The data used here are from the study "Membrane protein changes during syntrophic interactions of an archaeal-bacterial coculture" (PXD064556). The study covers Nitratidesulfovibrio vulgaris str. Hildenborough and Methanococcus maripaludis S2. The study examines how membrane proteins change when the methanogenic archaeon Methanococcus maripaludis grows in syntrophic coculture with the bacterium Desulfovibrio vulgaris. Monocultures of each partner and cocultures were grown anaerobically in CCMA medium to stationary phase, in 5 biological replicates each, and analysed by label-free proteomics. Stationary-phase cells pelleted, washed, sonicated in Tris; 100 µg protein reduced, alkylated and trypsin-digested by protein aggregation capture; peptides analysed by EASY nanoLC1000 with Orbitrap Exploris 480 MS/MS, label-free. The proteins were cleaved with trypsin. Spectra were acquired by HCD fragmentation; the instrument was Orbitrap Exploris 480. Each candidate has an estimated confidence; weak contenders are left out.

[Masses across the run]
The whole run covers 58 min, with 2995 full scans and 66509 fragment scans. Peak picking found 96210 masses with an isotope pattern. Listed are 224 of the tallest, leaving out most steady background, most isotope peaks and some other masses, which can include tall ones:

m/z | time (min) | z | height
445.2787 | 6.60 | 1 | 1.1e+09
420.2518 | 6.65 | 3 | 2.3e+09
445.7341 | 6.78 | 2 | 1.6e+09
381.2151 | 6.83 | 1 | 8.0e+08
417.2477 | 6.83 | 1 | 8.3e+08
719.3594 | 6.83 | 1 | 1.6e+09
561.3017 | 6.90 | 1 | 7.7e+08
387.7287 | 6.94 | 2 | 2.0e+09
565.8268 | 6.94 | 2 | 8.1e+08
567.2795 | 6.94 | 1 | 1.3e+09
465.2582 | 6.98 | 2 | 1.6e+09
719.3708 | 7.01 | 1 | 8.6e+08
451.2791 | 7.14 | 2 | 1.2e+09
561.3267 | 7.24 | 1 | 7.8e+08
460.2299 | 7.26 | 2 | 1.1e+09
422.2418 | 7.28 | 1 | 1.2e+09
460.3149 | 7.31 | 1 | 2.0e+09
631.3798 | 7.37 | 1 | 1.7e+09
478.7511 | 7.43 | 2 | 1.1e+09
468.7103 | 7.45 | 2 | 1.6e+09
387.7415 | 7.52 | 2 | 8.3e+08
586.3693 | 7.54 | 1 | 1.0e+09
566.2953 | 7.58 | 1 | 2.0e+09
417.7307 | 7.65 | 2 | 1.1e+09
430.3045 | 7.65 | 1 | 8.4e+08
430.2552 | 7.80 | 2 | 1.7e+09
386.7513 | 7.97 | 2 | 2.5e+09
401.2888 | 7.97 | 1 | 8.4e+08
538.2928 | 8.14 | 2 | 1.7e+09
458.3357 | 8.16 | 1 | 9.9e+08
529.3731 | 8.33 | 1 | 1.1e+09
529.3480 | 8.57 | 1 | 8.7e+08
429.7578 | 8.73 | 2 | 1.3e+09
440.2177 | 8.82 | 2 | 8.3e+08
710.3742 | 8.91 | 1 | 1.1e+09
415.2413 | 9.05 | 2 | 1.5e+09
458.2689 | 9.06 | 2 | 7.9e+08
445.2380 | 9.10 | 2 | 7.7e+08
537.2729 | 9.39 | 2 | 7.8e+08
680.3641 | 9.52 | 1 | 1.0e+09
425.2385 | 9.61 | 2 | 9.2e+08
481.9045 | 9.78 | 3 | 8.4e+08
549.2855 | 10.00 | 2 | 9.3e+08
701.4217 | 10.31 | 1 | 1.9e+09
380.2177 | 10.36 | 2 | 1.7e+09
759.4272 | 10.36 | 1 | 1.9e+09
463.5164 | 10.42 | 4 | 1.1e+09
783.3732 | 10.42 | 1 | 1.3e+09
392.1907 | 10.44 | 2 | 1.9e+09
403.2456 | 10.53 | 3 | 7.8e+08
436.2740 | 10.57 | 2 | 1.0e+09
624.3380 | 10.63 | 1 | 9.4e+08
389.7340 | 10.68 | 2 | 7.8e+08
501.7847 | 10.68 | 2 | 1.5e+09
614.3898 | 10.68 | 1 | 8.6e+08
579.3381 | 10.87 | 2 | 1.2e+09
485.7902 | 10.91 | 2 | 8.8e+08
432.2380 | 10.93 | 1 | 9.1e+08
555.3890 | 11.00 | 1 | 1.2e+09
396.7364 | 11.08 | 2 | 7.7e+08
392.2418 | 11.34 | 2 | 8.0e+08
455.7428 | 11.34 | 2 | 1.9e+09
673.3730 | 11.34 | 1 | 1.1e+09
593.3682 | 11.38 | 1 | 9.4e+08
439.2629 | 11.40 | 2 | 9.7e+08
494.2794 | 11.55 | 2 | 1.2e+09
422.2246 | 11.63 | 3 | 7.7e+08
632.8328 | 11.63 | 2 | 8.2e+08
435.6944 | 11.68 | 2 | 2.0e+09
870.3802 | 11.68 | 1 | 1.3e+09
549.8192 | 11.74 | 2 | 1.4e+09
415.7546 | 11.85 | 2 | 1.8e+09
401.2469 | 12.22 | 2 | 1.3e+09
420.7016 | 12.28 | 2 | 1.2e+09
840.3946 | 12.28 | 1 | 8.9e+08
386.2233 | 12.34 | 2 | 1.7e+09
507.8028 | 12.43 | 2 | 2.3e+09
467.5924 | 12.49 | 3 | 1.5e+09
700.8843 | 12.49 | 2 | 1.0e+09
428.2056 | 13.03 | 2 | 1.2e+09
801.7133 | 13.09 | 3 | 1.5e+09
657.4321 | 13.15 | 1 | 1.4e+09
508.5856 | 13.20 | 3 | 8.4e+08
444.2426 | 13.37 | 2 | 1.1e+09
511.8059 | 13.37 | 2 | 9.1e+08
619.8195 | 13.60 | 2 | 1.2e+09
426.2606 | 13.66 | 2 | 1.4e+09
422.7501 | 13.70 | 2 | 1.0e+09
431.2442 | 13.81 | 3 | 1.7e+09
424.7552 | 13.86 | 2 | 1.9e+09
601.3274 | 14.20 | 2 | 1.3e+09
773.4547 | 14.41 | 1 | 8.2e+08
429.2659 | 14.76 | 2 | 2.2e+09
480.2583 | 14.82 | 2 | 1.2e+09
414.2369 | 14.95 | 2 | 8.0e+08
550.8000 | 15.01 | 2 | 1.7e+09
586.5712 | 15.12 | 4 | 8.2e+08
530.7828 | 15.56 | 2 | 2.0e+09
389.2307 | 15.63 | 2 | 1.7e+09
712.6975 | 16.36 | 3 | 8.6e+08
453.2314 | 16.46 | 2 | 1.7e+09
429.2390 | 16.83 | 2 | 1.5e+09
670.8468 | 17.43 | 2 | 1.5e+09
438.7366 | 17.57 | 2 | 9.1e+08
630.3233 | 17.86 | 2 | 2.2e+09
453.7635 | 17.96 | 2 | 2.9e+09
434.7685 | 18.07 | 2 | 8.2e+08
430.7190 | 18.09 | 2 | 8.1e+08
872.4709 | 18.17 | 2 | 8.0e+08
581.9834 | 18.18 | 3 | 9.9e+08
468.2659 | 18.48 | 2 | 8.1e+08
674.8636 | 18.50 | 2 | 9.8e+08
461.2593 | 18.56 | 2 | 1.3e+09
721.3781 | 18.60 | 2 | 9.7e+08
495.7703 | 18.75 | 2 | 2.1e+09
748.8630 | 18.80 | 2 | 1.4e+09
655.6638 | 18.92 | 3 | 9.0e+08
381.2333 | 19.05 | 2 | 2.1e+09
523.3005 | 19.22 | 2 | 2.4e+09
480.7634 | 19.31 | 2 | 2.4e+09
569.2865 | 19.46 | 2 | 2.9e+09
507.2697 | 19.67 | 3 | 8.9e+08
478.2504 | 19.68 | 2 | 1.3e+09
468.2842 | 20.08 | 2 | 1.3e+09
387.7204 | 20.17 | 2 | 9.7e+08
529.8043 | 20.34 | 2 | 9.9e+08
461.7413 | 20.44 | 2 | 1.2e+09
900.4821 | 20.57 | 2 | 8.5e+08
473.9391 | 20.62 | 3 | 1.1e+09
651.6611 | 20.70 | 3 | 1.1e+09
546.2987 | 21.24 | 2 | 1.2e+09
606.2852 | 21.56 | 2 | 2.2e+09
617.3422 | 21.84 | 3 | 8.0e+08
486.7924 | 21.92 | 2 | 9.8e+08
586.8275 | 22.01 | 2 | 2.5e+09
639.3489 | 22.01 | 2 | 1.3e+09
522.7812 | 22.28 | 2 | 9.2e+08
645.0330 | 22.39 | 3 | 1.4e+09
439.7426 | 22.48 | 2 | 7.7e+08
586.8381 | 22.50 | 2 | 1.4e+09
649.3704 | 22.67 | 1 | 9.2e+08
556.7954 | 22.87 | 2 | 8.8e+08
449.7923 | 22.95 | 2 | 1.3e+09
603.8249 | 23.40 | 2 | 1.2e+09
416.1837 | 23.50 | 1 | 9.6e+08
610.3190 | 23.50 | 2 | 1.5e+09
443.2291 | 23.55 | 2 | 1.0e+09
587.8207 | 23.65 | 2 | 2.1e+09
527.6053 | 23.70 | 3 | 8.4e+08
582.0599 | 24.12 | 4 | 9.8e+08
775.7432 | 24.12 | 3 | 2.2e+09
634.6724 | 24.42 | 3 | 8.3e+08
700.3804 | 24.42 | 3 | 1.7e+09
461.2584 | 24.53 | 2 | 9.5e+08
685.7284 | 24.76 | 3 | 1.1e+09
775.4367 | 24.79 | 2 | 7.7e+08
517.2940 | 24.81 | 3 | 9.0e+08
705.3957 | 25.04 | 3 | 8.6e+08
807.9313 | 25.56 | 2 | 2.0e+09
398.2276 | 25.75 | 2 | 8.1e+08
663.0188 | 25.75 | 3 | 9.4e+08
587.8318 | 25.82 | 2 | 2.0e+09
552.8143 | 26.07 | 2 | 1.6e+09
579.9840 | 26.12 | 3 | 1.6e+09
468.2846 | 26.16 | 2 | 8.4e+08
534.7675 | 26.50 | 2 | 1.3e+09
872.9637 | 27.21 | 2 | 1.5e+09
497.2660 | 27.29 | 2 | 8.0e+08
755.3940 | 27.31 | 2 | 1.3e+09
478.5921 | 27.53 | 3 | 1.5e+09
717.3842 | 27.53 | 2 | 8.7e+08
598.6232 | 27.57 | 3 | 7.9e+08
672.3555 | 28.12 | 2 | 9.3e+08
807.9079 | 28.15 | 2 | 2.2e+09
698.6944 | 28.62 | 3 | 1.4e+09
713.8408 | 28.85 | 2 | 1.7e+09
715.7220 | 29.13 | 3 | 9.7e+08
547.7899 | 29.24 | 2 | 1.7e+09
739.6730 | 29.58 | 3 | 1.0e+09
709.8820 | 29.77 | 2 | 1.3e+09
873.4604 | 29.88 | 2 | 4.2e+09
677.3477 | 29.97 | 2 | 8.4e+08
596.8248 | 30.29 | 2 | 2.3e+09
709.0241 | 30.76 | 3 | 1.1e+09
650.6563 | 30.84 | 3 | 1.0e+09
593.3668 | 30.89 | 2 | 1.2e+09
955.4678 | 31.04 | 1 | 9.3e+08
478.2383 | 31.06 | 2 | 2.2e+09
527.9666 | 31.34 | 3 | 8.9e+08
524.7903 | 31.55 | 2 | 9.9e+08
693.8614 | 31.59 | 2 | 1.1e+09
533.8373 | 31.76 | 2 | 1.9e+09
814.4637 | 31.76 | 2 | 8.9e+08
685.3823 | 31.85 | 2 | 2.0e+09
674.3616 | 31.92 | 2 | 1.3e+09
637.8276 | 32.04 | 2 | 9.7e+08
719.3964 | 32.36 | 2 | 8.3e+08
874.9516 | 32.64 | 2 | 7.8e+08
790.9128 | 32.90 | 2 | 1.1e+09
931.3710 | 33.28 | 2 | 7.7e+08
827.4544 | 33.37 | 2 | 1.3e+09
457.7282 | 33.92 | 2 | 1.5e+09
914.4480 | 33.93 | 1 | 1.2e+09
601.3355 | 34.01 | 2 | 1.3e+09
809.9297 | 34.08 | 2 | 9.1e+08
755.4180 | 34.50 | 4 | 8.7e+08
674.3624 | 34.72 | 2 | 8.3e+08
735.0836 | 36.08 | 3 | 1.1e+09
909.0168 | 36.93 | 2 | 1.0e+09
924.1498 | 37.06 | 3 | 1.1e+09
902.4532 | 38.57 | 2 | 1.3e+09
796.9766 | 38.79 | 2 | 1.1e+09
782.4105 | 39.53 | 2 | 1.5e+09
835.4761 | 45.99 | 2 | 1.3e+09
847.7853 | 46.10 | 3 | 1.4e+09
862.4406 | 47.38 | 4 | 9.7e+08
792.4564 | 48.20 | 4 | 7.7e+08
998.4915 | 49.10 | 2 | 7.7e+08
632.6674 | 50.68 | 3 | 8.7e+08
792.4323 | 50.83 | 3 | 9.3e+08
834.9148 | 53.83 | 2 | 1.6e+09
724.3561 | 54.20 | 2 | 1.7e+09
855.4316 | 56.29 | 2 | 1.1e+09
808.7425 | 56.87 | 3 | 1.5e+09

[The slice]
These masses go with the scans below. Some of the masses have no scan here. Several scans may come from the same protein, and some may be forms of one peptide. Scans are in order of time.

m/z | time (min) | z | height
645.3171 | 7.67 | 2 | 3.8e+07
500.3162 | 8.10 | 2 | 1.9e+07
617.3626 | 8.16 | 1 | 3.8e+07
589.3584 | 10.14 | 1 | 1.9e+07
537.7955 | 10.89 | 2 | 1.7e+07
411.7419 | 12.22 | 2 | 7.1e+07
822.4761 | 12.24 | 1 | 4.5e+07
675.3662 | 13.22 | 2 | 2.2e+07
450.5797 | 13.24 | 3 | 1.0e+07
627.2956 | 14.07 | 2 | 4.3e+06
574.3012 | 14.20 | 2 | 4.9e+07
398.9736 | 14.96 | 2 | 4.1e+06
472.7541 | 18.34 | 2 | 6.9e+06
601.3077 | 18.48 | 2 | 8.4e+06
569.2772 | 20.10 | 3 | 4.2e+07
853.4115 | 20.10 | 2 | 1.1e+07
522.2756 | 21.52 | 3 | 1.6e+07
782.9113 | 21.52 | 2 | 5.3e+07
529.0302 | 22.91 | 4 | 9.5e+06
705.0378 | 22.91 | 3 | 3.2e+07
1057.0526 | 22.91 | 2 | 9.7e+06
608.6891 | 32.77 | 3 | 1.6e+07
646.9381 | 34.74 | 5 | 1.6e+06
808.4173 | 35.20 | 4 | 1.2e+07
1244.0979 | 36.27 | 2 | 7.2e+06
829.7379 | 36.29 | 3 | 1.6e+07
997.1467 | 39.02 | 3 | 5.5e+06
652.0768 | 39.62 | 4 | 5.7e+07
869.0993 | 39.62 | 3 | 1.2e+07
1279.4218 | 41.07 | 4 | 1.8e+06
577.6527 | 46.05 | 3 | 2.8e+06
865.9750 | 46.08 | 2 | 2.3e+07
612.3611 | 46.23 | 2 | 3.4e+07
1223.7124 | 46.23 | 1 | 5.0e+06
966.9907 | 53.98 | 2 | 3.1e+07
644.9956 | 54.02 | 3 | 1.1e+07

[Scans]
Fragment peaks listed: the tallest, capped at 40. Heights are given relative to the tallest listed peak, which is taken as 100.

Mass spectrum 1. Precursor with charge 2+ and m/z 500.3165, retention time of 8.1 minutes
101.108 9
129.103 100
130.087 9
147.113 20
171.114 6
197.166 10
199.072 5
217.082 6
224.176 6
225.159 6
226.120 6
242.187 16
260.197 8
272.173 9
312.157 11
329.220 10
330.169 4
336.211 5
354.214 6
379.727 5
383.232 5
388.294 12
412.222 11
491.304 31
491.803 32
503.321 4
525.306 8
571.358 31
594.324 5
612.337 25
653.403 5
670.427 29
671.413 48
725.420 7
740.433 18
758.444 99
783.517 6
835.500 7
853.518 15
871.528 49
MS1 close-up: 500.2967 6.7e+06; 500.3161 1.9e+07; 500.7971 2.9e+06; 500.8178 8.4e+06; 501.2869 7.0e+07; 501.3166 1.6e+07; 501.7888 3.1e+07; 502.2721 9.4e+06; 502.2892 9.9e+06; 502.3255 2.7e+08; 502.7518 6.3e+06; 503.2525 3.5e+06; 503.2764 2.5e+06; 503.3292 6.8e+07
Matched peaks:
y1	147.113
y2	260.197
y3	388.294
y4	503.321
y6	671.413
y6(2+)	336.211
y7	758.444
y7(2+)	379.727
y8	871.528
b2	242.187
b3	329.220
b6	612.337
b7	740.433
b8	853.518
y1-H2O	129.103
y1-NH3	130.087
y6-H2O	653.403
b2-H2O	224.176
b2-NH3	225.159
b6-H2O	594.324
b8-H2O	835.500
a1	101.108
p-NH3(2+)	491.803
internal PADK	412.222
internal PADKL	525.306
Peptide candidates:
1. KLSPADKLK: 0.99
From: UPF0147 protein MMP1188 (MMP1188, Q6LY05, Methanococcus maripaludis)
Another precursor seems to contribute: ESIVAPQKK (2+, m/z 500.30): b2 217.082, b3 330.169, y5 571.358, y6 670.427, y7 783.517

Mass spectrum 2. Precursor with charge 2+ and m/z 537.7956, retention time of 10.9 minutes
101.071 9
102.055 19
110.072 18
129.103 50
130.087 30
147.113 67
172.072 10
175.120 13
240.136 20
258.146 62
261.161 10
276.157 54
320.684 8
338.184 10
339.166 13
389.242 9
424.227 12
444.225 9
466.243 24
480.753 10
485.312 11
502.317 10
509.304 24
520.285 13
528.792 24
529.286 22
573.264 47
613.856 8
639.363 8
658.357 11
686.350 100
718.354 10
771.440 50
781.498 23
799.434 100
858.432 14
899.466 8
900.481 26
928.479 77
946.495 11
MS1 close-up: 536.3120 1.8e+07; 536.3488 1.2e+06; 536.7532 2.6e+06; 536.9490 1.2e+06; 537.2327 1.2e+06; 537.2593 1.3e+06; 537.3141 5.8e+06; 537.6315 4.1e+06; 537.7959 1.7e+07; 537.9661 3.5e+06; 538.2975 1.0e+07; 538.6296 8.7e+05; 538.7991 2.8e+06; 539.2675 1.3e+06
Matched peaks:
y1	147.113
y2	276.157
y3	389.242
b4	444.225
b5	573.264
b6	686.350
b7	799.434
b8	928.479
y1-H2O	129.103
y1-NH3	130.087
y2-H2O	258.146
a6	658.357
a7	771.440
a8	900.481
p-H2O(2+)	528.792
p-NH3(2+)	529.286
imm. E	102.055
Peptide candidates:
1. RTGEELIEK: 0.99
From: Small ribosomal subunit protein eS17 (rps17e, Q6LZP7, Methanococcus maripaludis)

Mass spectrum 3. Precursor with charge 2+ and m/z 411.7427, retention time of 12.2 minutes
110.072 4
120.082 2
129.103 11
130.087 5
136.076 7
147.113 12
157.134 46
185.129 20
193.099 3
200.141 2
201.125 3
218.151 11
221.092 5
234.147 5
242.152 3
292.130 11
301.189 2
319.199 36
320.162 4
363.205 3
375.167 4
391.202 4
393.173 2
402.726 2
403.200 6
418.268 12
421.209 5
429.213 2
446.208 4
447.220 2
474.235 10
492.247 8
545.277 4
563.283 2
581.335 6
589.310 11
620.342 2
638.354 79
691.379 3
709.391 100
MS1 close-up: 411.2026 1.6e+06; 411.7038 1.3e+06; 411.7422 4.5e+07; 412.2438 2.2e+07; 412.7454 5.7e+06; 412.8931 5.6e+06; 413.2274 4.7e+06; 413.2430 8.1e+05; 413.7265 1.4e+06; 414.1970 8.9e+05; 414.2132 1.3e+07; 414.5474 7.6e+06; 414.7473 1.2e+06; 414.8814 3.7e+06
Matched peaks:
y1	147.113
y2	218.151
y3	319.199
y4	418.268
y5	581.335
y6	638.354
y7	709.391
b2	185.129
b3	242.152
y1-H2O	129.103
y1-NH3	130.087
y2-H2O	200.141
y2-NH3	201.125
y3-H2O	301.189
y6-H2O	620.342
y7-H2O	691.379
a2	157.134
internal GY-CO	193.099
internal GY	221.092
internal AGY	292.130
internal GYV	320.162
internal AGYV	391.202
internal GYVT	421.209
imm. Y	136.076
Peptide candidates:
1. IAGYVTAK: 0.99
From: Small ribosomal subunit protein eS17 (rps17e, Q6LZP7, Methanococcus maripaludis)

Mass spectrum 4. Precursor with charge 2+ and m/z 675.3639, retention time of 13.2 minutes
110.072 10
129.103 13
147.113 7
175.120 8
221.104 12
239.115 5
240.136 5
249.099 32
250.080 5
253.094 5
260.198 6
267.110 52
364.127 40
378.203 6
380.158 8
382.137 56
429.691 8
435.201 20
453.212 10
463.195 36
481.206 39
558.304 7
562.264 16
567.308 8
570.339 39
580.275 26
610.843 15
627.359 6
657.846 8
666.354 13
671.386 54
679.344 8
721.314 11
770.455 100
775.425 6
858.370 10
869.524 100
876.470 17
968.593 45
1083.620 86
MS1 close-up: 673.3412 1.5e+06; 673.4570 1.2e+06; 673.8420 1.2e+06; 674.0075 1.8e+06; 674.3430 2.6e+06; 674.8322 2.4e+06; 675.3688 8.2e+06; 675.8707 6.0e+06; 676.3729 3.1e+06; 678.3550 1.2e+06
Matched peaks:
y1	175.120
y5	570.339
y6	671.386
y7	770.455
y8	869.524
y9	968.593
y10	1083.620
y11(2+)	610.843
b2	267.110
b3	382.137
b4	481.206
b5	580.275
b6	679.344
b2-H2O	249.099
b3-H2O	364.127
b4-H2O	463.195
b5-H2O	562.264
a2	239.115
a4	453.212
p-H2O(2+)	666.354
internal HD	253.094
imm. H	110.072
Peptide candidates:
1. EHDVVVTPVAQR: 0.99
From: Iron-sulfur cluster-binding protein (DVU_1931, Q72AR1, Nitratidesulfovibrio vulgaris)

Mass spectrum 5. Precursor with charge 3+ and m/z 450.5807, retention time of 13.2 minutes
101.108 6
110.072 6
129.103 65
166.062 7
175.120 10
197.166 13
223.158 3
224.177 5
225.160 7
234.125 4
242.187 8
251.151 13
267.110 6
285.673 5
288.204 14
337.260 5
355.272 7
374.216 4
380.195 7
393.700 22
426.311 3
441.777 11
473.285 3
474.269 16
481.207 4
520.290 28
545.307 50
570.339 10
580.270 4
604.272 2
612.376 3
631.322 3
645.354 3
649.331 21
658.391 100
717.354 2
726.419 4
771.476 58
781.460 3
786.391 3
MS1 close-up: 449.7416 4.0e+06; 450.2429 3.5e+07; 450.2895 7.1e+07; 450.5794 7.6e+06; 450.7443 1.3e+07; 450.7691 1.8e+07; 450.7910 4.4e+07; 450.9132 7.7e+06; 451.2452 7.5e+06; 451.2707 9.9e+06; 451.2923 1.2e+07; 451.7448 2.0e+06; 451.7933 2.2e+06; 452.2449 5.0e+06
The same neutral mass as scan 4, in a different charge state and at about the same time. Shared peaks include that scan's b2, b4, b5, y1 and y5.
Matched peaks:
y1	175.120
y3	374.216
y4	473.285
y5	570.339
y5(2+)	285.673
b2	267.110
b4	481.207
b5	580.270
imm. H	110.072
Peptide candidates:
1. EHDVVVTPVAQR: 0.90
From: Iron-sulfur cluster-binding protein (DVU_1931, Q72AR1, Nitratidesulfovibrio vulgaris)
Another precursor seems to contribute: KLIAGELR (2+, m/z 450.29): b2 242.187, y2 288.204, b3 355.272, b4 426.311, y4 474.269, y5 545.307, b6 612.376, y6 658.391, y7 771.476

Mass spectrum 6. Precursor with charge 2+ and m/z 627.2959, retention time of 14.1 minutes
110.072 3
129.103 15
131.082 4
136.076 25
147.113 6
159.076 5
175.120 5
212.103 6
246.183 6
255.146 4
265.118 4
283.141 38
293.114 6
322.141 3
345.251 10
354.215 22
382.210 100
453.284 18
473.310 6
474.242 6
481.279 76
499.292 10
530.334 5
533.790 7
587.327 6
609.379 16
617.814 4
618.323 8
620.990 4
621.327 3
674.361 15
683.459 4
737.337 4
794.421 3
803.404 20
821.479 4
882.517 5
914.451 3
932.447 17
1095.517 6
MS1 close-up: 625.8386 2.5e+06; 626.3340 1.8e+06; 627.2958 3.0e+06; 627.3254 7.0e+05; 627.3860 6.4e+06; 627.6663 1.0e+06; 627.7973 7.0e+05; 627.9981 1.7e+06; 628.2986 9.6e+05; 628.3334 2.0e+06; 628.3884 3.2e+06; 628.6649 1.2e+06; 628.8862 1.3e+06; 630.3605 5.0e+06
Matched peaks:
y1	175.120
y4	474.242
y5	587.327
y6	674.361
y7	803.404
y8	932.447
y9	1095.517
b2	159.076
b3	322.141
a2	131.082
imm. Y	136.076
Peptide candidates:
1. SAYEESLNNAR: 0.75
2. SAYEESINNAR: 0.25
From: Uncharacterized protein (HNP85_001210, A0A7J9NR07, Methanococcus maripaludis)

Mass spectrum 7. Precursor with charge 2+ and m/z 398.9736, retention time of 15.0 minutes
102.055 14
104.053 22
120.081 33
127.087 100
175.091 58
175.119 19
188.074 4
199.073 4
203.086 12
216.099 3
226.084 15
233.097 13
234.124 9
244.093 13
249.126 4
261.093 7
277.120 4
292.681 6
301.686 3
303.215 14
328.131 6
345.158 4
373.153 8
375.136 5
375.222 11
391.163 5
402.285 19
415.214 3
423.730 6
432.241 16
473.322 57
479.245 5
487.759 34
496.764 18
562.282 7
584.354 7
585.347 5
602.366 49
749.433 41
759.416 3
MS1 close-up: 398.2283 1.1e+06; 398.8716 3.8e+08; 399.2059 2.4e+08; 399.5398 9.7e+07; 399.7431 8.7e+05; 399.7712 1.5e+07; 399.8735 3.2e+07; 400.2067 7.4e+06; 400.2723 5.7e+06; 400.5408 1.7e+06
Matched peaks: nothing assigned
Peptide candidates: not identified

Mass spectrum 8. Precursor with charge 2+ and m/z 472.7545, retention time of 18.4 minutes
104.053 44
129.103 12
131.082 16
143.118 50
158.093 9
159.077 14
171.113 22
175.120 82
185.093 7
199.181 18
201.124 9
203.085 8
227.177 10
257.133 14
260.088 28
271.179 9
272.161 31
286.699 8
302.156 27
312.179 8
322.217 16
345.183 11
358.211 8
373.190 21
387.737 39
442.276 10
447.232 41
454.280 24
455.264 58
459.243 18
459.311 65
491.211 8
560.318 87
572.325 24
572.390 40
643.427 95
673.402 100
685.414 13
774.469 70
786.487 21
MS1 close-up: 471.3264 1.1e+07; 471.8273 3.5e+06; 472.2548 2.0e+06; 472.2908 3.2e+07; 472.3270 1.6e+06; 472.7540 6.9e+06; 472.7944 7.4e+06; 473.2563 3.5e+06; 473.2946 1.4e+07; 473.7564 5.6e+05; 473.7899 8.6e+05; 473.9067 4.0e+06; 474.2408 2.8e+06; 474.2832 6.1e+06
Matched peaks:
y1	175.120
y2	312.179
y3	459.243
y4	572.325
y5	685.414
b3	260.088
y1-NH3	158.093
Peptide candidates:
1. SGDILFHR: 0.99
From: Dinitrogenase iron-molybdenum cofactor biosynthesis domain-containing protein (DVU_2961, Q726Z5, Nitratidesulfovibrio vulgaris)
Another precursor seems to contribute: GLMALGVKR (2+, m/z 472.79): b2 171.113, b3 302.156, b4 373.190, y5 572.390, y6 643.427, y7 774.469

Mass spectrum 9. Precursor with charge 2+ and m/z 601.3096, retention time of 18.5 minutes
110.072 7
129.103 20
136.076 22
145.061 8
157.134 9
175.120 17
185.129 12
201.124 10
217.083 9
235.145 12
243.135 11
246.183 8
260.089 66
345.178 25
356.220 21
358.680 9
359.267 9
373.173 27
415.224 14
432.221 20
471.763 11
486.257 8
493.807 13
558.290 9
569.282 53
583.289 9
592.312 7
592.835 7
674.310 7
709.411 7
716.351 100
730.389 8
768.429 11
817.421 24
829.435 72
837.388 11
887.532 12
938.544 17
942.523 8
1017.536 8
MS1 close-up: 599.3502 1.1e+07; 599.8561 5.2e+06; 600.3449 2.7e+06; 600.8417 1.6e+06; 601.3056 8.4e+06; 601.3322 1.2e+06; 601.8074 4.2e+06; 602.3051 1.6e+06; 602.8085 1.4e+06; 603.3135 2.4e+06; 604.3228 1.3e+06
Relative to scan 8, the neutral mass is about 257.11 Da heavier. Shared peaks include scan 8's b3. Shifted by that mass: scan 8's y1 to 432.221 (y4 here), y2 to 569.282 (y5 here), y3 to 716.351 (y6 here), y4 to 829.435 (y7 here), y5 to 942.523 (y8 here).
Matched peaks:
y4	432.221
y5	569.282
y6	716.351
y6(2+)	358.680
y7	829.435
y7(2+)	415.224
y8	942.523
y8(2+)	471.763
b2	145.061
b3	260.089
b4	373.173
b5	486.257
a4	345.178
imm. H	110.072
Peptide candidates:
1. SGDILFHREGA: 0.90
From: Dinitrogenase iron-molybdenum cofactor biosynthesis domain-containing protein (DVU_2961, Q726Z5, Nitratidesulfovibrio vulgaris)

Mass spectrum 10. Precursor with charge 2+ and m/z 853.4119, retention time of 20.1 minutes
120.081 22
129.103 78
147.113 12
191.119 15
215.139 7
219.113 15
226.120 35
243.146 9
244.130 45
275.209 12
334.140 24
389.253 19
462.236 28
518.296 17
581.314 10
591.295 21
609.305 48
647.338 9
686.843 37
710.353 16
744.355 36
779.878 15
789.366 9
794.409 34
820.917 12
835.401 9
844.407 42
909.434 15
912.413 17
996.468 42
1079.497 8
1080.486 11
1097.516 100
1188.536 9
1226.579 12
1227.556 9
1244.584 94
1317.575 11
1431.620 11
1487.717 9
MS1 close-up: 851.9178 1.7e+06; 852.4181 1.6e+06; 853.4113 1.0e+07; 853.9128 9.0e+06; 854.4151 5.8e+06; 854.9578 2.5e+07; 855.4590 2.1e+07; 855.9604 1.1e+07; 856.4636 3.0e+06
Matched peaks:
y1	147.113
y2	275.209
y3	389.253
y4	518.296
y5	647.338
y6	794.409
y7	909.434
y8	996.468
y9	1097.516
y10	1244.584
y11(2+)	686.843
y12	1487.717
y12(2+)	744.355
y13(2+)	779.878
b2	219.113
b3	334.140
b4	462.236
b5	609.305
b6	710.353
b8	912.413
b10	1188.536
b11	1317.575
b12	1431.620
y1-H2O	129.103
y9-H2O	1079.497
y9-NH3	1080.486
y10-H2O	1226.579
y10-NH3	1227.556
b5-H2O	591.295
a2	191.119
a5	581.314
p-H2O(2+)	844.407
internal NK	243.146
internal DK	244.130
imm. F	120.081
Peptide candidates:
1. FADKFTSDFEENKK: 0.99
From: Small ribosomal subunit protein eS17 (rps17e, Q6LZP7, Methanococcus maripaludis)

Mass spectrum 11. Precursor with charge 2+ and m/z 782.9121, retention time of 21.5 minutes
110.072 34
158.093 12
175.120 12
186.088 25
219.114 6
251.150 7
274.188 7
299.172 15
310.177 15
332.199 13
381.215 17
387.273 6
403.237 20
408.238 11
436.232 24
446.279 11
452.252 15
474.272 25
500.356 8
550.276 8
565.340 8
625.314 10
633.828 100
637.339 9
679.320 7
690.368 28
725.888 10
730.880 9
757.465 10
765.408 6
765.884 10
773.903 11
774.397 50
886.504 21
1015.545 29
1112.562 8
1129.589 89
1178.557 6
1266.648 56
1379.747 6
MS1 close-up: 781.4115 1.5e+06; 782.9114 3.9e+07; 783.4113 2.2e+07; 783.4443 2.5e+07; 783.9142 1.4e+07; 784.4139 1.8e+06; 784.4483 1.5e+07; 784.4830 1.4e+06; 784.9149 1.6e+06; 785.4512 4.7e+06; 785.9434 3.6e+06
Matched peaks:
y1	175.120
y2	274.188
y3	387.273
y4	500.356
y6	757.465
y7	886.504
y8	1015.545
y9	1129.589
y10	1266.648
y10(2+)	633.828
y11(2+)	690.368
y12(2+)	725.888
b2	186.088
b3	299.172
b4	436.232
b5	550.276
b6	679.320
b10	1178.557
y9-NH3	1112.562
y10-NH3(2+)	625.314
a2	158.093
a4	408.238
p-H2O(2+)	773.903
p-NH3(2+)	774.397
internal LH	251.150
imm. H	110.072
Peptide candidates:
1. NALHNEEQELIVR: 0.99
From: UPF0147 protein MMP1188 (MMP1188, Q6LY05, Methanococcus maripaludis)

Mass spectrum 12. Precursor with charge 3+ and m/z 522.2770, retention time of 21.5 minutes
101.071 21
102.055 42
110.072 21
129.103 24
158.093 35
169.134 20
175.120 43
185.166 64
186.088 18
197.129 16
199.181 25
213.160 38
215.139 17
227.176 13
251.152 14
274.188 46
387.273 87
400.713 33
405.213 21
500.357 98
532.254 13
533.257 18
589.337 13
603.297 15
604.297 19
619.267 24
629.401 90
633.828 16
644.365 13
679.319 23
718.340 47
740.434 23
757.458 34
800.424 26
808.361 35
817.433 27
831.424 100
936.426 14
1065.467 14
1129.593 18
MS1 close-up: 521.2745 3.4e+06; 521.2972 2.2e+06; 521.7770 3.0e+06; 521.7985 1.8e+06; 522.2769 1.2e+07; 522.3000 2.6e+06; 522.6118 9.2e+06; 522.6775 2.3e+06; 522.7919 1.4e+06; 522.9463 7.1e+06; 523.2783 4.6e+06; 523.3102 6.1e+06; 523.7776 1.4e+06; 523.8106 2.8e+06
Same neutral mass as scan 11, in a different charge state and at about the same time. Recurring here: scan 11's b6, y1, y2, y3, y4, y6, y9 and y10(2+).
Matched peaks:
y1	175.120
y2	274.188
y3	387.273
y4	500.357
y5	629.401
y6	757.458
y9	1129.593
y10(2+)	633.828
b2	186.088
b6	679.319
b7	808.361
b8	936.426
b9	1065.467
y6-NH3	740.434
a2	158.093
internal IV-CO	185.166
internal LI-CO	199.181
internal IV	213.160
internal LI	227.176
internal LH	251.152
imm. Q	101.071
imm. E	102.055
imm. H	110.072
Peptide candidates:
1. NALHNEEQELIVR: 0.99
From: UPF0147 protein MMP1188 (MMP1188, Q6LY05, Methanococcus maripaludis)

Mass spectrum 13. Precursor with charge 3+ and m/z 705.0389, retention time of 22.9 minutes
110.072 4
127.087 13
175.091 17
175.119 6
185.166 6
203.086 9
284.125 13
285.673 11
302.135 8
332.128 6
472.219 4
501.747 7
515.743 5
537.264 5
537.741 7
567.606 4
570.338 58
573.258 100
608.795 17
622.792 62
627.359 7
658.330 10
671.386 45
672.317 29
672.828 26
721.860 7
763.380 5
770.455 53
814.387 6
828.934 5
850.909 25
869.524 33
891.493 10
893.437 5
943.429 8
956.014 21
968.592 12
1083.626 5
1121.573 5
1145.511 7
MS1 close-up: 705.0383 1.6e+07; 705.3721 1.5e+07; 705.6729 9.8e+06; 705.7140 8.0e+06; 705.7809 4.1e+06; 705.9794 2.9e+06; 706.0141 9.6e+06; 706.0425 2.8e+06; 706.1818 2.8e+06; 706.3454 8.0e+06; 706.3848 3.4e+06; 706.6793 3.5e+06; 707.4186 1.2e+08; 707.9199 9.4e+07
Compared with scan 5, the neutral mass is about 763.37 Da heavier. The peaks in common include scan 5's y1, y5 and y5(2+).
Matched peaks:
y1	175.119
y5	570.338
y5(2+)	285.673
y6	671.386
y7	770.455
y8	869.524
y9	968.592
y10	1083.626
y15(2+)	891.493
y16(2+)	956.014
b2	203.086
b3	332.128
b8(2+)	515.743
b9	1145.511
b9(2+)	573.258
b10(2+)	622.792
b12(2+)	721.860
b13-H2O(2+)	763.380
a2	175.091
imm. H	110.072
Peptide candidates:
1. AMEYLREHDVVVTPVAQR: 0.99
From: Iron-sulfur cluster-binding protein (DVU_1931, Q72AR1, Nitratidesulfovibrio vulgaris)

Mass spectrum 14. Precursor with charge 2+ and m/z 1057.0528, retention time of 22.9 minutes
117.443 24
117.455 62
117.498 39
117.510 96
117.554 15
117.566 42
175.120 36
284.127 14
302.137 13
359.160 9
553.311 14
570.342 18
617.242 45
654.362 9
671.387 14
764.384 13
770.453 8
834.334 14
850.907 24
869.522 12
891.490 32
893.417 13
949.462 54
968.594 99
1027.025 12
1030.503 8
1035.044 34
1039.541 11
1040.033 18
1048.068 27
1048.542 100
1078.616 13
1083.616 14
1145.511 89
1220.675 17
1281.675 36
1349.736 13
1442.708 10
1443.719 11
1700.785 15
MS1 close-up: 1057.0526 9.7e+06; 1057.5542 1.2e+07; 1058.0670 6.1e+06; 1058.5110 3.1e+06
The same neutral mass as scan 13, in a different charge state and at about the same time. Recurring here: that scan's y1, y5, y6, y7, y8, y9, y10 and y15(2+).
Matched peaks:
y1	175.120
y5	570.342
y6	671.387
y7	770.453
y8	869.522
y9	968.594
y10	1083.616
y11	1220.675
y12	1349.736
y15(2+)	891.490
b6	764.384
b7	893.417
b9	1145.511
b12	1442.708
y5-NH3	553.311
y6-NH3	654.362
p-NH3(2+)	1048.542
b12+i	1443.719
Peptide candidates:
1. AMEYLREHDVVVTPVAQR: 0.99
From: Iron-sulfur cluster-binding protein (DVU_1931, Q72AR1, Nitratidesulfovibrio vulgaris)

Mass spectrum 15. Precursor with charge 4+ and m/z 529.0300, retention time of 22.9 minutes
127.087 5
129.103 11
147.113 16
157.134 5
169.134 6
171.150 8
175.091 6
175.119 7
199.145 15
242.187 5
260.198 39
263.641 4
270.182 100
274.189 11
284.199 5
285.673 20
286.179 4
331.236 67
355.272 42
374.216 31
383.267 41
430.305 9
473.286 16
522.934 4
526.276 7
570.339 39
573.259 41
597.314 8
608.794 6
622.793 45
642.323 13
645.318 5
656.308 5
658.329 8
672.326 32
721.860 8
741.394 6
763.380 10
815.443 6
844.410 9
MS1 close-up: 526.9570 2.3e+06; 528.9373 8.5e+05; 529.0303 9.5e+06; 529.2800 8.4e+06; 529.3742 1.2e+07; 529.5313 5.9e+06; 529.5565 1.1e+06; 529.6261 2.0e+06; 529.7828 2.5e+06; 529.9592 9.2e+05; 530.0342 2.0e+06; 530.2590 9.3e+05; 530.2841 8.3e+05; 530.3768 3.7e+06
Same neutral mass as scan 13, at another charge and at about the same time. The peaks in common include scan 13's b9(2+), b10(2+), b12(2+), y1, y5 and y5(2+).
Matched peaks:
y1	175.119
y3	374.216
y4	473.286
y5	570.339
y5(2+)	285.673
b9(2+)	573.259
b10(2+)	622.793
b11(2+)	672.326
b12(2+)	721.860
b13-H2O(2+)	763.380
a2	175.091
Peptide candidates:
1. AMEYLREHDVVVTPVAQR: 0.90
From: Iron-sulfur cluster-binding protein (DVU_1931, Q72AR1, Nitratidesulfovibrio vulgaris)
Another precursor seems to contribute: AARDDIVGWAHDVR (3+, m/z 527.61): y2 274.189, y4 526.276, y5 597.314, b6 642.323, b7 741.394

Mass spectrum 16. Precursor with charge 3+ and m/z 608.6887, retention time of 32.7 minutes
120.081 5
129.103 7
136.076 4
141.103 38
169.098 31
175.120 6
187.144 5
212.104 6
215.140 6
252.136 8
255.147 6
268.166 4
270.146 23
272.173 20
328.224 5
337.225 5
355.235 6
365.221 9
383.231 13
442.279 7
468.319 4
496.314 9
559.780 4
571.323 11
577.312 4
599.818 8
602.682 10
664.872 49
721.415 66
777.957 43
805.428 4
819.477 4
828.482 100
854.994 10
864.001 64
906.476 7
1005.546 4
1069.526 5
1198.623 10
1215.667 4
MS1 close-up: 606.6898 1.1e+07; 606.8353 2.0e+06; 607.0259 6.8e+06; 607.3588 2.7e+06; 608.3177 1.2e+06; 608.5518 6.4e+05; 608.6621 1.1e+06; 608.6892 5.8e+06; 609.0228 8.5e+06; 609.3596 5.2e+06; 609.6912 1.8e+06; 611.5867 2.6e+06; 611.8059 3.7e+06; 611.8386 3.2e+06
Matched peaks:
y1	175.120
y2	272.173
y4	442.279
y5	571.323
y11(2+)	664.872
y12(2+)	721.415
y13(2+)	777.957
y14(2+)	828.482
y15(2+)	864.001
b2	169.098
b3	270.146
b4	383.231
b5	496.314
y2-NH3	255.147
y10-NH3	1198.623
y10-NH3(2+)	599.818
y14-H2O(2+)	819.477
y15-H2O(2+)	854.994
b3-H2O	252.136
b4-H2O	365.221
a2	141.103
a4	355.235
a5	468.319
p-H2O(3+)	602.682
internal TL-CO	187.144
internal TL	215.140
internal VAP	268.166
internal TLL	328.224
imm. Y	136.076
Peptide candidates:
1. PATLLIPLYRDEVAPR: 0.99
From: Dinitrogenase iron-molybdenum cofactor biosynthesis domain-containing protein (DVU_2961, Q726Z5, Nitratidesulfovibrio vulgaris)

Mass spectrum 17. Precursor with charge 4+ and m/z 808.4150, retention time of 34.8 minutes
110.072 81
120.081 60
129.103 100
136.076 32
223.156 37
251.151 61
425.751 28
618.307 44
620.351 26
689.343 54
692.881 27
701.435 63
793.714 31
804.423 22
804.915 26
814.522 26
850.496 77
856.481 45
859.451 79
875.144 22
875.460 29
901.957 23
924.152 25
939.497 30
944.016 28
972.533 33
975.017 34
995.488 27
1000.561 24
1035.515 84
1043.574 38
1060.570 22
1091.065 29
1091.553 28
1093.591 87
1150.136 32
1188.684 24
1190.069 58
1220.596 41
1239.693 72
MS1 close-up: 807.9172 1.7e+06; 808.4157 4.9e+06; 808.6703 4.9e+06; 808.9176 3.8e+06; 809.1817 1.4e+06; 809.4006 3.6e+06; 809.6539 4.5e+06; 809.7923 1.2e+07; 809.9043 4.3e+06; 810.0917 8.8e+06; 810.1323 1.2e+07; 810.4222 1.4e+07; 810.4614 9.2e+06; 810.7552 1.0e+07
Matched peaks:
y6	701.435
y7	814.522
imm. F	120.081
Peptide candidates:
1. FADKFTSDFEENKKAVEEVAMISTKPLR: 0.60
From: Small ribosomal subunit protein eS17 (rps17e, Q6LZP7, Methanococcus maripaludis), if the peptide is right

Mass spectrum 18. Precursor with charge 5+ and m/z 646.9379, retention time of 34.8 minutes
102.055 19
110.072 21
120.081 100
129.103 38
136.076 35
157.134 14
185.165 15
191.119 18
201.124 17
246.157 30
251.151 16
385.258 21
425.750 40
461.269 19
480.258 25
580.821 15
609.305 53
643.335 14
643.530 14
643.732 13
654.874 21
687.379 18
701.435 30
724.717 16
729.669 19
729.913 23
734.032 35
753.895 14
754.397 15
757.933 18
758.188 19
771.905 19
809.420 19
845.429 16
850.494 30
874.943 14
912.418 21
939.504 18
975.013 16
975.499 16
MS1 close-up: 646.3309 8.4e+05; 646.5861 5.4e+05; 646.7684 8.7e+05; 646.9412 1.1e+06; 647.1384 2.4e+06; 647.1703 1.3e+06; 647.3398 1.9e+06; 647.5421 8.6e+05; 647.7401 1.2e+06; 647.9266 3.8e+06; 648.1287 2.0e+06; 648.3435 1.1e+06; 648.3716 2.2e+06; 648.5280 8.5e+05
Matched peaks:
y3	385.258
y6	701.435
y12(2+)	687.379
b5	609.305
b8	912.418
a2	191.119
p-H2O(5+)	643.335
p-NH3(5+)	643.530
imm. E	102.055
imm. F	120.081
p-NH3(5+)+i	643.732
Peptide candidates:
1. FADKFTSDFEENKKAVEEVAMISTKPLR: 0.60
From: Small ribosomal subunit protein eS17 (rps17e, Q6LZP7, Methanococcus maripaludis), if the peptide is right

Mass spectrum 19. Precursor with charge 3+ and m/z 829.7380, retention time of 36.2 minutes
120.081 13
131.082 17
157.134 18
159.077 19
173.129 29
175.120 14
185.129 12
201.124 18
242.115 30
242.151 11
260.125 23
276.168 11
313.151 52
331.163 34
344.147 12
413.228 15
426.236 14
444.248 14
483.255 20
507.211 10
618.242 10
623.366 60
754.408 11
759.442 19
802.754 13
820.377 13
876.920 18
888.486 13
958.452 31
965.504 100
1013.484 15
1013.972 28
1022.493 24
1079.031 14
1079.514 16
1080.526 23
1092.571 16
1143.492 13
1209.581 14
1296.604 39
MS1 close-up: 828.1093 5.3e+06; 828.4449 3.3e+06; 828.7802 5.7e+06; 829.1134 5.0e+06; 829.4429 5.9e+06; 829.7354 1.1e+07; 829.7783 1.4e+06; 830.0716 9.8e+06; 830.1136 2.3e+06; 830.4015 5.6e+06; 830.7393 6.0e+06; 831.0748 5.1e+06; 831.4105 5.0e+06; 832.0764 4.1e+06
Matched peaks:
y1	175.120
y2	276.168
y3	413.228
y5	623.366
y6	754.408
y8	965.504
y8(2+)	483.255
y9	1080.526
y10	1209.581
y11	1296.604
y14(2+)	820.377
y15(2+)	876.920
y16(2+)	958.452
y18(2+)	1079.031
b2	159.077
b3	260.125
b4	331.163
b5	444.248
y17-H2O(2+)	1013.484
y17-NH3(2+)	1013.972
b3-H2O	242.115
b4-H2O	313.151
b5-H2O	426.236
a2	131.082
internal AI-CO	157.134
internal IS-CO	173.129
internal AI	185.129
internal IS	201.124
internal IQ	242.151
internal LDD	344.147
internal YLDD	507.211
Peptide candidates:
1. SATAIQYLDDISEDPNMPIHTR: 0.99
From: UPF0147 protein MMP1188 (MMP1188, Q6LY05, Methanococcus maripaludis)

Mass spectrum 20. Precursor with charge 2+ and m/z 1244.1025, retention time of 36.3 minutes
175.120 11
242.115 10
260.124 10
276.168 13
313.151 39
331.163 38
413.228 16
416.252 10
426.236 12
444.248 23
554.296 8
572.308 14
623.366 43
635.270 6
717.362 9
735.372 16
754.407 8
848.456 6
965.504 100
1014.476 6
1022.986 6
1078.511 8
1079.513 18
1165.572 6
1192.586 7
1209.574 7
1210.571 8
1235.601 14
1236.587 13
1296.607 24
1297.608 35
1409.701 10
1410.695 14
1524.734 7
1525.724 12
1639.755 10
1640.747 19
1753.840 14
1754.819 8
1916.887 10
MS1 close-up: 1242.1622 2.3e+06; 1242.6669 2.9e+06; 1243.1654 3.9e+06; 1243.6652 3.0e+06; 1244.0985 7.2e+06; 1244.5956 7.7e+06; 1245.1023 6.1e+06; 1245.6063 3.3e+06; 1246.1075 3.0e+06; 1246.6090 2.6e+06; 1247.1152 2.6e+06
Same neutral mass as scan 19, at another charge and at about the same time. The peaks in common include that scan's y1, y2, y3, y5, y6, y8, y10 and y11.
Matched peaks:
y1	175.120
y2	276.168
y3	413.228
y5	623.366
y6	754.407
y8	965.504
y10	1209.574
y11	1296.607
y12	1409.701
y14	1639.755
b3	260.124
b4	331.163
b5	444.248
b6	572.308
b7	735.372
b8	848.456
b10	1078.511
b3-H2O	242.115
b4-H2O	313.151
b5-H2O	426.236
b6-H2O	554.296
b7-H2O	717.362
a5	416.252
y10+i	1210.571
y11+i	1297.608
y12+i	1410.695
y14+i	1640.747
Peptide candidates:
1. SATAIQYLDDISEDPNMPIHTR: 0.99
From: UPF0147 protein MMP1188 (MMP1188, Q6LY05, Methanococcus maripaludis)

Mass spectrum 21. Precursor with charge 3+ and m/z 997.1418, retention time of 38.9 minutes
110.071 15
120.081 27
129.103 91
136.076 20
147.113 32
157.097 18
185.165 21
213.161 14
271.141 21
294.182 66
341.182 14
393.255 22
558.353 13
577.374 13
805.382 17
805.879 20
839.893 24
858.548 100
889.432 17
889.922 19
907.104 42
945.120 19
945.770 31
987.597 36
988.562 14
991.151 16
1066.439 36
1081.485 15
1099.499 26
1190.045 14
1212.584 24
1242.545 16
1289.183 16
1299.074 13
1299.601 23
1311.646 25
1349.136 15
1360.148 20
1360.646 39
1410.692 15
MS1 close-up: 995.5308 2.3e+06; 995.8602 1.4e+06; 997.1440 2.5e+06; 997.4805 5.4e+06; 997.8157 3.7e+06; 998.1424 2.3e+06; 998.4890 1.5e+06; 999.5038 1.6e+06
Matched peaks: nothing assigned
Peptide candidates: none found

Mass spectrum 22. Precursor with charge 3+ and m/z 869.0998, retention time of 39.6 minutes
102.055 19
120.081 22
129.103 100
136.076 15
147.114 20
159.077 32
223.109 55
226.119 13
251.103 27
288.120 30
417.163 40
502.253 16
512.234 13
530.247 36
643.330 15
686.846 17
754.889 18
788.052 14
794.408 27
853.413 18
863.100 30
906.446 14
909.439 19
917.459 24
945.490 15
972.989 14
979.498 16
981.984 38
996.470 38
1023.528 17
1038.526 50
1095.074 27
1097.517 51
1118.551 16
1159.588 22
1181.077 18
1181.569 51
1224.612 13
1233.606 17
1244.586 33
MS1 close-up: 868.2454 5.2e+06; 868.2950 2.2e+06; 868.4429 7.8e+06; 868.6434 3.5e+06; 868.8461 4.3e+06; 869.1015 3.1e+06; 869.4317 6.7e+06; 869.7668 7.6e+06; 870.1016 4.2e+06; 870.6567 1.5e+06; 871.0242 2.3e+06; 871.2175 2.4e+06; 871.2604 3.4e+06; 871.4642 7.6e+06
Relative to scan 10, the neutral mass is about 899.47 Da heavier. The peaks in common include that scan's y1, y6, y7, y8, y9, y10 and y11(2+). Shifted by that mass: scan 10's b3 to 1233.606 (b11 here).
Matched peaks:
y1	147.114
y6	794.408
y7	909.439
y8	996.470
y9	1097.517
y10	1244.586
y11(2+)	686.846
y14(2+)	853.413
y15(2+)	917.459
y16(2+)	981.984
y17(2+)	1038.526
y18(2+)	1095.074
y19(2+)	1159.588
b2	159.077
b3	288.120
b4	417.163
b5	530.247
b6	643.330
b11	1233.606
b13(2+)	754.889
b16(2+)	906.446
y1-H2O	129.103
b5-H2O	512.234
a5	502.253
p-H2O(3+)	863.100
imm. E	102.055
imm. F	120.081
Peptide candidates:
1. TGEELIEKFADKFTSDFEENKK: 0.99
From: Small ribosomal subunit protein eS17 (rps17e, Q6LZP7, Methanococcus maripaludis)

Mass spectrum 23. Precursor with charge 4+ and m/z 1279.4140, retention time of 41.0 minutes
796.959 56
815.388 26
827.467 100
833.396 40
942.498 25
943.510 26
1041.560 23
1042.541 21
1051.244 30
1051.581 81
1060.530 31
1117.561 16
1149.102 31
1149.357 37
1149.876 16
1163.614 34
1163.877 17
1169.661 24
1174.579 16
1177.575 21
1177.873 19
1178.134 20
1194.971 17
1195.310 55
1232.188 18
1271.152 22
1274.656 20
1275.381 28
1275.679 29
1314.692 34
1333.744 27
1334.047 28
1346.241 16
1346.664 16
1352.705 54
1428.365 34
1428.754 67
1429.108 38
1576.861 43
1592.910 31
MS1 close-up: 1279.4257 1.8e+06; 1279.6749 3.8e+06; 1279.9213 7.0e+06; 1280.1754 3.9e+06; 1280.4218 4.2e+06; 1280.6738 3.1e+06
Matched peaks: nothing assigned
Peptide candidates: no confident match

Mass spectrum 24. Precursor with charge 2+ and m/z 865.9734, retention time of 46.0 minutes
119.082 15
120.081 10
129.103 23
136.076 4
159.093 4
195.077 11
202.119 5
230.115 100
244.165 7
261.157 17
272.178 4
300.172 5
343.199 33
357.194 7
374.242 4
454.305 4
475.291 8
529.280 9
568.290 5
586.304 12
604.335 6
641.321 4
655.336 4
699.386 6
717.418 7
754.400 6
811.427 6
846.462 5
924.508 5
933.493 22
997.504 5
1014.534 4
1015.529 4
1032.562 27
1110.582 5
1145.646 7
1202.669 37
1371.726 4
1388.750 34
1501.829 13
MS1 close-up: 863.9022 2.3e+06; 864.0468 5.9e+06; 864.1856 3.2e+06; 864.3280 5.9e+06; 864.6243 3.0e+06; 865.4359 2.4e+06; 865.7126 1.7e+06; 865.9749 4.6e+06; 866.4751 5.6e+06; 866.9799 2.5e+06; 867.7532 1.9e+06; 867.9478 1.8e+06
Matched peaks:
y2	261.157
y3	374.242
y4	475.291
y5	604.335
y6	717.418
y7	846.462
y8	933.493
y9	1032.562
y10	1145.646
y11	1202.669
y12	1388.750
y13	1501.829
b2	230.115
b3	343.199
b4	529.280
b5	586.304
b6	699.386
b9	1014.534
y9-NH3	1015.529
y12-NH3	1371.726
b5-H2O	568.290
b9-NH3	997.504
b10-NH3	1110.582
a2	202.119
internal IW-CO	272.178
internal IW	300.172
internal IWG	357.194
imm. W	159.093
Peptide candidates:
1. TQIWGIVSELETIKN: 0.99
From: UPF0147 protein MMP1188 (MMP1188, Q6LY05, Methanococcus maripaludis)

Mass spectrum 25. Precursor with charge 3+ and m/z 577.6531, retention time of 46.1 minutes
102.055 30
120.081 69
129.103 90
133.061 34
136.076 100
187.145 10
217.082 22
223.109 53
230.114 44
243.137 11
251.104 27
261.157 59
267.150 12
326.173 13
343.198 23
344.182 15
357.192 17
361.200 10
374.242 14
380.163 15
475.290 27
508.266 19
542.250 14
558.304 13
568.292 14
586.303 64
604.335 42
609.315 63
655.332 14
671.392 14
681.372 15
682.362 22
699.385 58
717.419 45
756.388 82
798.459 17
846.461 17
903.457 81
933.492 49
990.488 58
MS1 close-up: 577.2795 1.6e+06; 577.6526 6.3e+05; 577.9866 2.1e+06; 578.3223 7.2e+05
Same neutral mass as scan 24, in a different charge state and at about the same time. The peaks in common include that scan's b6, y2, y3, y4, y5, y6, y7 and y8.
Matched peaks:
y1	133.061
y2	261.157
y3	374.242
y4	475.290
y5	604.335
y6	717.419
y7	846.461
y8	933.492
b2	230.114
b3	343.198
b5	586.303
b6	699.385
b7	798.459
y9-NH3(2+)	508.266
b3-NH3	326.173
b5-H2O	568.292
b6-H2O	681.372
b6-NH3	682.362
a5	558.304
a6	671.392
internal SE	217.082
internal EL	243.137
internal LET	344.182
internal IWG	357.192
imm. E	102.055
Peptide candidates:
1. TQIWGIVSELETIKN: 0.99
From: UPF0147 protein MMP1188 (MMP1188, Q6LY05, Methanococcus maripaludis)

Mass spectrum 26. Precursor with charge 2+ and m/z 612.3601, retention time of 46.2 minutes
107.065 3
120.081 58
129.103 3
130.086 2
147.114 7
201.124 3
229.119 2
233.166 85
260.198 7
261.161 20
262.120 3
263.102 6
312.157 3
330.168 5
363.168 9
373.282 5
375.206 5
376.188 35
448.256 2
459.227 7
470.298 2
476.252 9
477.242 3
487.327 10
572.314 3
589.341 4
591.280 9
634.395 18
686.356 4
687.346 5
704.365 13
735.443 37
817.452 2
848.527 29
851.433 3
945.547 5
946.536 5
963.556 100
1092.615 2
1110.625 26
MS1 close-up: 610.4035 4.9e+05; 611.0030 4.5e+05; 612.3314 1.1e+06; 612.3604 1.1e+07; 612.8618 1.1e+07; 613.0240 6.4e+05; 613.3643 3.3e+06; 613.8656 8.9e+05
Matched peaks:
y1	147.114
y2	260.198
y3	373.282
y4	487.327
y5	634.395
y6	735.443
y7	848.527
y8	963.556
y9	1110.625
b2	261.161
b3	376.188
b7	851.433
y1-H2O	129.103
y1-NH3	130.086
y4-NH3	470.298
y8-H2O	945.547
y8-NH3	946.536
y9-H2O	1092.615
b5-H2O	572.314
a2	233.166
internal DL-CO	201.124
internal DL	229.119
internal FN	262.120
internal FD	263.102
internal DLT-H2O	312.157
internal DLT	330.168
internal TFN	363.168
internal FNI	375.206
internal LTFN	476.252
imm. F	120.081
Peptide candidates:
1. LFDLTFNILK: 0.99
From: Iron-sulfur cluster-binding protein (DVU_1931, Q72AR1, Nitratidesulfovibrio vulgaris)

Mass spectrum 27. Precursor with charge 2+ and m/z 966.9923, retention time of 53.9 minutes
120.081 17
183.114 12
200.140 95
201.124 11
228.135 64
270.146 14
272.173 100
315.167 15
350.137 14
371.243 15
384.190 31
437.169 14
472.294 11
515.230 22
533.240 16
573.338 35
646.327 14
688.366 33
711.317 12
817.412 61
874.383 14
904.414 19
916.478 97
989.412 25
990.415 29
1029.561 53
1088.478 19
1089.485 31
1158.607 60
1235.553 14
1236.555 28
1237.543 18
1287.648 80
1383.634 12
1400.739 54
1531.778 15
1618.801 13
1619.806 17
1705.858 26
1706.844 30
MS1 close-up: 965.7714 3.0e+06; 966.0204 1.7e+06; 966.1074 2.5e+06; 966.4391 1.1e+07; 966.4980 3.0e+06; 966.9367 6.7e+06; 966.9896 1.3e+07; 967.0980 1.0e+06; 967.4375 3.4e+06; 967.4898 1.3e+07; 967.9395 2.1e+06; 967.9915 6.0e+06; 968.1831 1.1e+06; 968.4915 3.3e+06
Matched peaks:
y2	272.173
y3	371.243
y4	472.294
y5	573.338
y6	688.366
y7	817.412
y8	916.478
y9	1029.561
y10	1158.607
y11	1287.648
y12	1400.739
y13	1531.778
y14	1618.801
b2	228.135
b3	315.167
b5	533.240
b6	646.327
b8	904.414
b4-H2O	384.190
b5-H2O	515.230
a2	200.140
y14+i	1619.806
Peptide candidates:
1. NISSMLEEIVEDTTVPR: 0.99
From: UPF0147 protein MMP1188 (MMP1188, Q6LY05, Methanococcus maripaludis)
Another precursor seems to contribute: ISSFDFFVDYSGSMAMK (2+, m/z 966.43): b2 201.124, y7 711.317, y8 874.383, y9 989.412, y10 1088.478, y11 1235.553

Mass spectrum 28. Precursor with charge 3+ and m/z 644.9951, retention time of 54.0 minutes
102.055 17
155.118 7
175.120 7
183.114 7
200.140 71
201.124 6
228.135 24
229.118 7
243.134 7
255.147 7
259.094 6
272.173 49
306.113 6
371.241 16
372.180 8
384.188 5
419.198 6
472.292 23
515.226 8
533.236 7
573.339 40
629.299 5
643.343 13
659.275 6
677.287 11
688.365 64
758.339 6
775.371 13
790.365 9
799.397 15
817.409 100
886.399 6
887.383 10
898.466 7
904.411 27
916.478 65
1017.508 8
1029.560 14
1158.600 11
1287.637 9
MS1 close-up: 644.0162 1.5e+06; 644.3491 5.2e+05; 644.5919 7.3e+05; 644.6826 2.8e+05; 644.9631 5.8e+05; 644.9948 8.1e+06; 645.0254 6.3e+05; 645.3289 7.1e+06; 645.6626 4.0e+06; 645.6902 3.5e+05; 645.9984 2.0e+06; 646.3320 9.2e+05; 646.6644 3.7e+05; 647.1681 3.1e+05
The same neutral mass as scan 27, at another charge and at about the same time. Shared peaks include scan 27's y4, y5, y6, y7, y8, y9, y10 and y11.
Matched peaks:
y1	175.120
y2	272.173
y3	371.241
y4	472.292
y5	573.339
y6	688.365
y7	817.409
y8	916.478
y9	1029.560
y10	1158.600
y11	1287.637
b2	228.135
b5	533.236
b7	775.371
b8	904.411
b9	1017.508
y2-NH3	255.147
y7-H2O	799.397
y8-H2O	898.466
b4-H2O	384.188
b5-H2O	515.226
b6-NH3	629.299
b7-NH3	758.339
b8-H2O	886.399
b8-NH3	887.383
a2	200.140
internal IS-H2O	183.114
internal IS	201.124
internal VE	229.118
internal LE	243.134
internal EE	259.094
internal SSM	306.113
internal LEE	372.180
internal ISSM	419.198
imm. E	102.055
Peptide candidates:
1. NISSMLEEIVEDTTVPR: 0.99
From: UPF0147 protein MMP1188 (MMP1188, Q6LY05, Methanococcus maripaludis)

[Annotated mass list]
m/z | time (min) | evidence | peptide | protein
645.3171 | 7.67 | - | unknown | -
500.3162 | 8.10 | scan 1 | KLSPADKLK | UPF0147 protein MMP1188 (Q6LY05)
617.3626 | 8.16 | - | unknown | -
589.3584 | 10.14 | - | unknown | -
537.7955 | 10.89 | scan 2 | RTGEELIEK | rps17e
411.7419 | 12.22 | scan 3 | IAGYVTAK | rps17e
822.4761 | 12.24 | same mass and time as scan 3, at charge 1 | IAGYVTAK | rps17e
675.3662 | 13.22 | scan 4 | EHDVVVTPVAQR | Iron-sulfur cluster-binding protein (Q72AR1)
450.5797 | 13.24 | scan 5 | EHDVVVTPVAQR | Iron-sulfur cluster-binding protein (Q72AR1)
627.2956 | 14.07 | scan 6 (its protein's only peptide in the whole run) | SAYEESLNNAR (I or L uncertain) | Uncharacterized protein (A0A7J9NR07) (rests on one peptide)
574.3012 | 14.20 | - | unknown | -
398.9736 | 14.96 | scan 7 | unknown | -
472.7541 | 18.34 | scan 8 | SGDILFHR | Dinitrogenase iron-molybdenum cofactor biosynthesis domain-containing protein (Q726Z5)
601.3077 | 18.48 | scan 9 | SGDILFHREGA | Dinitrogenase iron-molybdenum cofactor biosynthesis domain-containing protein (Q726Z5)
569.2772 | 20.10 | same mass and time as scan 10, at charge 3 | FADKFTSDFEENKK | rps17e
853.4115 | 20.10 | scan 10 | FADKFTSDFEENKK | rps17e
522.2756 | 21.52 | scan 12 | NALHNEEQELIVR | UPF0147 protein MMP1188 (Q6LY05)
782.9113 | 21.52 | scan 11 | NALHNEEQELIVR | UPF0147 protein MMP1188 (Q6LY05)
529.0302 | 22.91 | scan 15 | AMEYLREHDVVVTPVAQR | Iron-sulfur cluster-binding protein (Q72AR1)
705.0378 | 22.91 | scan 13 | AMEYLREHDVVVTPVAQR | Iron-sulfur cluster-binding protein (Q72AR1)
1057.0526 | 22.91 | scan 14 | AMEYLREHDVVVTPVAQR | Iron-sulfur cluster-binding protein (Q72AR1)
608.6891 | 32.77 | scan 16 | PATLLIPLYRDEVAPR | Dinitrogenase iron-molybdenum cofactor biosynthesis domain-containing protein (Q726Z5)
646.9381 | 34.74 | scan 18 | FADKFTSDFEENKKAVEEVAMISTKPLR (uncertain) | rps17e, if the peptide is right
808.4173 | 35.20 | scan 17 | FADKFTSDFEENKKAVEEVAMISTKPLR (uncertain) | rps17e, if the peptide is right
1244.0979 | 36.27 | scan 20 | SATAIQYLDDISEDPNMPIHTR | UPF0147 protein MMP1188 (Q6LY05)
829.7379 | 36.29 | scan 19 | SATAIQYLDDISEDPNMPIHTR | UPF0147 protein MMP1188 (Q6LY05)
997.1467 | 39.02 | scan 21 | unknown | -
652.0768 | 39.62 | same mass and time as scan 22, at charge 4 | TGEELIEKFADKFTSDFEENKK | rps17e
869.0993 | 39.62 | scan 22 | TGEELIEKFADKFTSDFEENKK | rps17e
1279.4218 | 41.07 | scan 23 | unknown | -
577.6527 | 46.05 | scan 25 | TQIWGIVSELETIKN | UPF0147 protein MMP1188 (Q6LY05)
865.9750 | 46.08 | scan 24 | TQIWGIVSELETIKN | UPF0147 protein MMP1188 (Q6LY05)
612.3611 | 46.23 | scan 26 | LFDLTFNILK | Iron-sulfur cluster-binding protein (Q72AR1)
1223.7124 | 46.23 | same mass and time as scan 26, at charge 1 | LFDLTFNILK | Iron-sulfur cluster-binding protein (Q72AR1)
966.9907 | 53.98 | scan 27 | NISSMLEEIVEDTTVPR | UPF0147 protein MMP1188 (Q6LY05)
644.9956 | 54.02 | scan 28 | NISSMLEEIVEDTTVPR | UPF0147 protein MMP1188 (Q6LY05)

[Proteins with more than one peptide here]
- Scans 1, 11, 12, 19, 20, 24, 25, 27 and 28: 5 peptides of UPF0147 protein MMP1188 (MMP1188, Q6LY05, Methanococcus maripaludis). These scans cover residues 6-31 and 42-91 of its 91 residues.
- Scans 2, 3, 10 and 22: 4 peptides of Small ribosomal subunit protein eS17 (rps17e, Q6LZP7, Methanococcus maripaludis). These scans cover residues 11-33 and 50-57 of its 63 residues. Scans 17 and 18 may belong here too.
- Scans 4, 5, 13, 14, 15 and 26: 3 peptides of Iron-sulfur cluster-binding protein (DVU_1931, Q72AR1, Nitratidesulfovibrio vulgaris). These scans cover residues 33-42 and 67-84 of its 147 residues.
- Scans 8, 9 and 16: 3 peptides of Dinitrogenase iron-molybdenum cofactor biosynthesis domain-containing protein (DVU_2961, Q726Z5, Nitratidesulfovibrio vulgaris). These scans cover residues 2-17 and 105-115 of its 115 residues.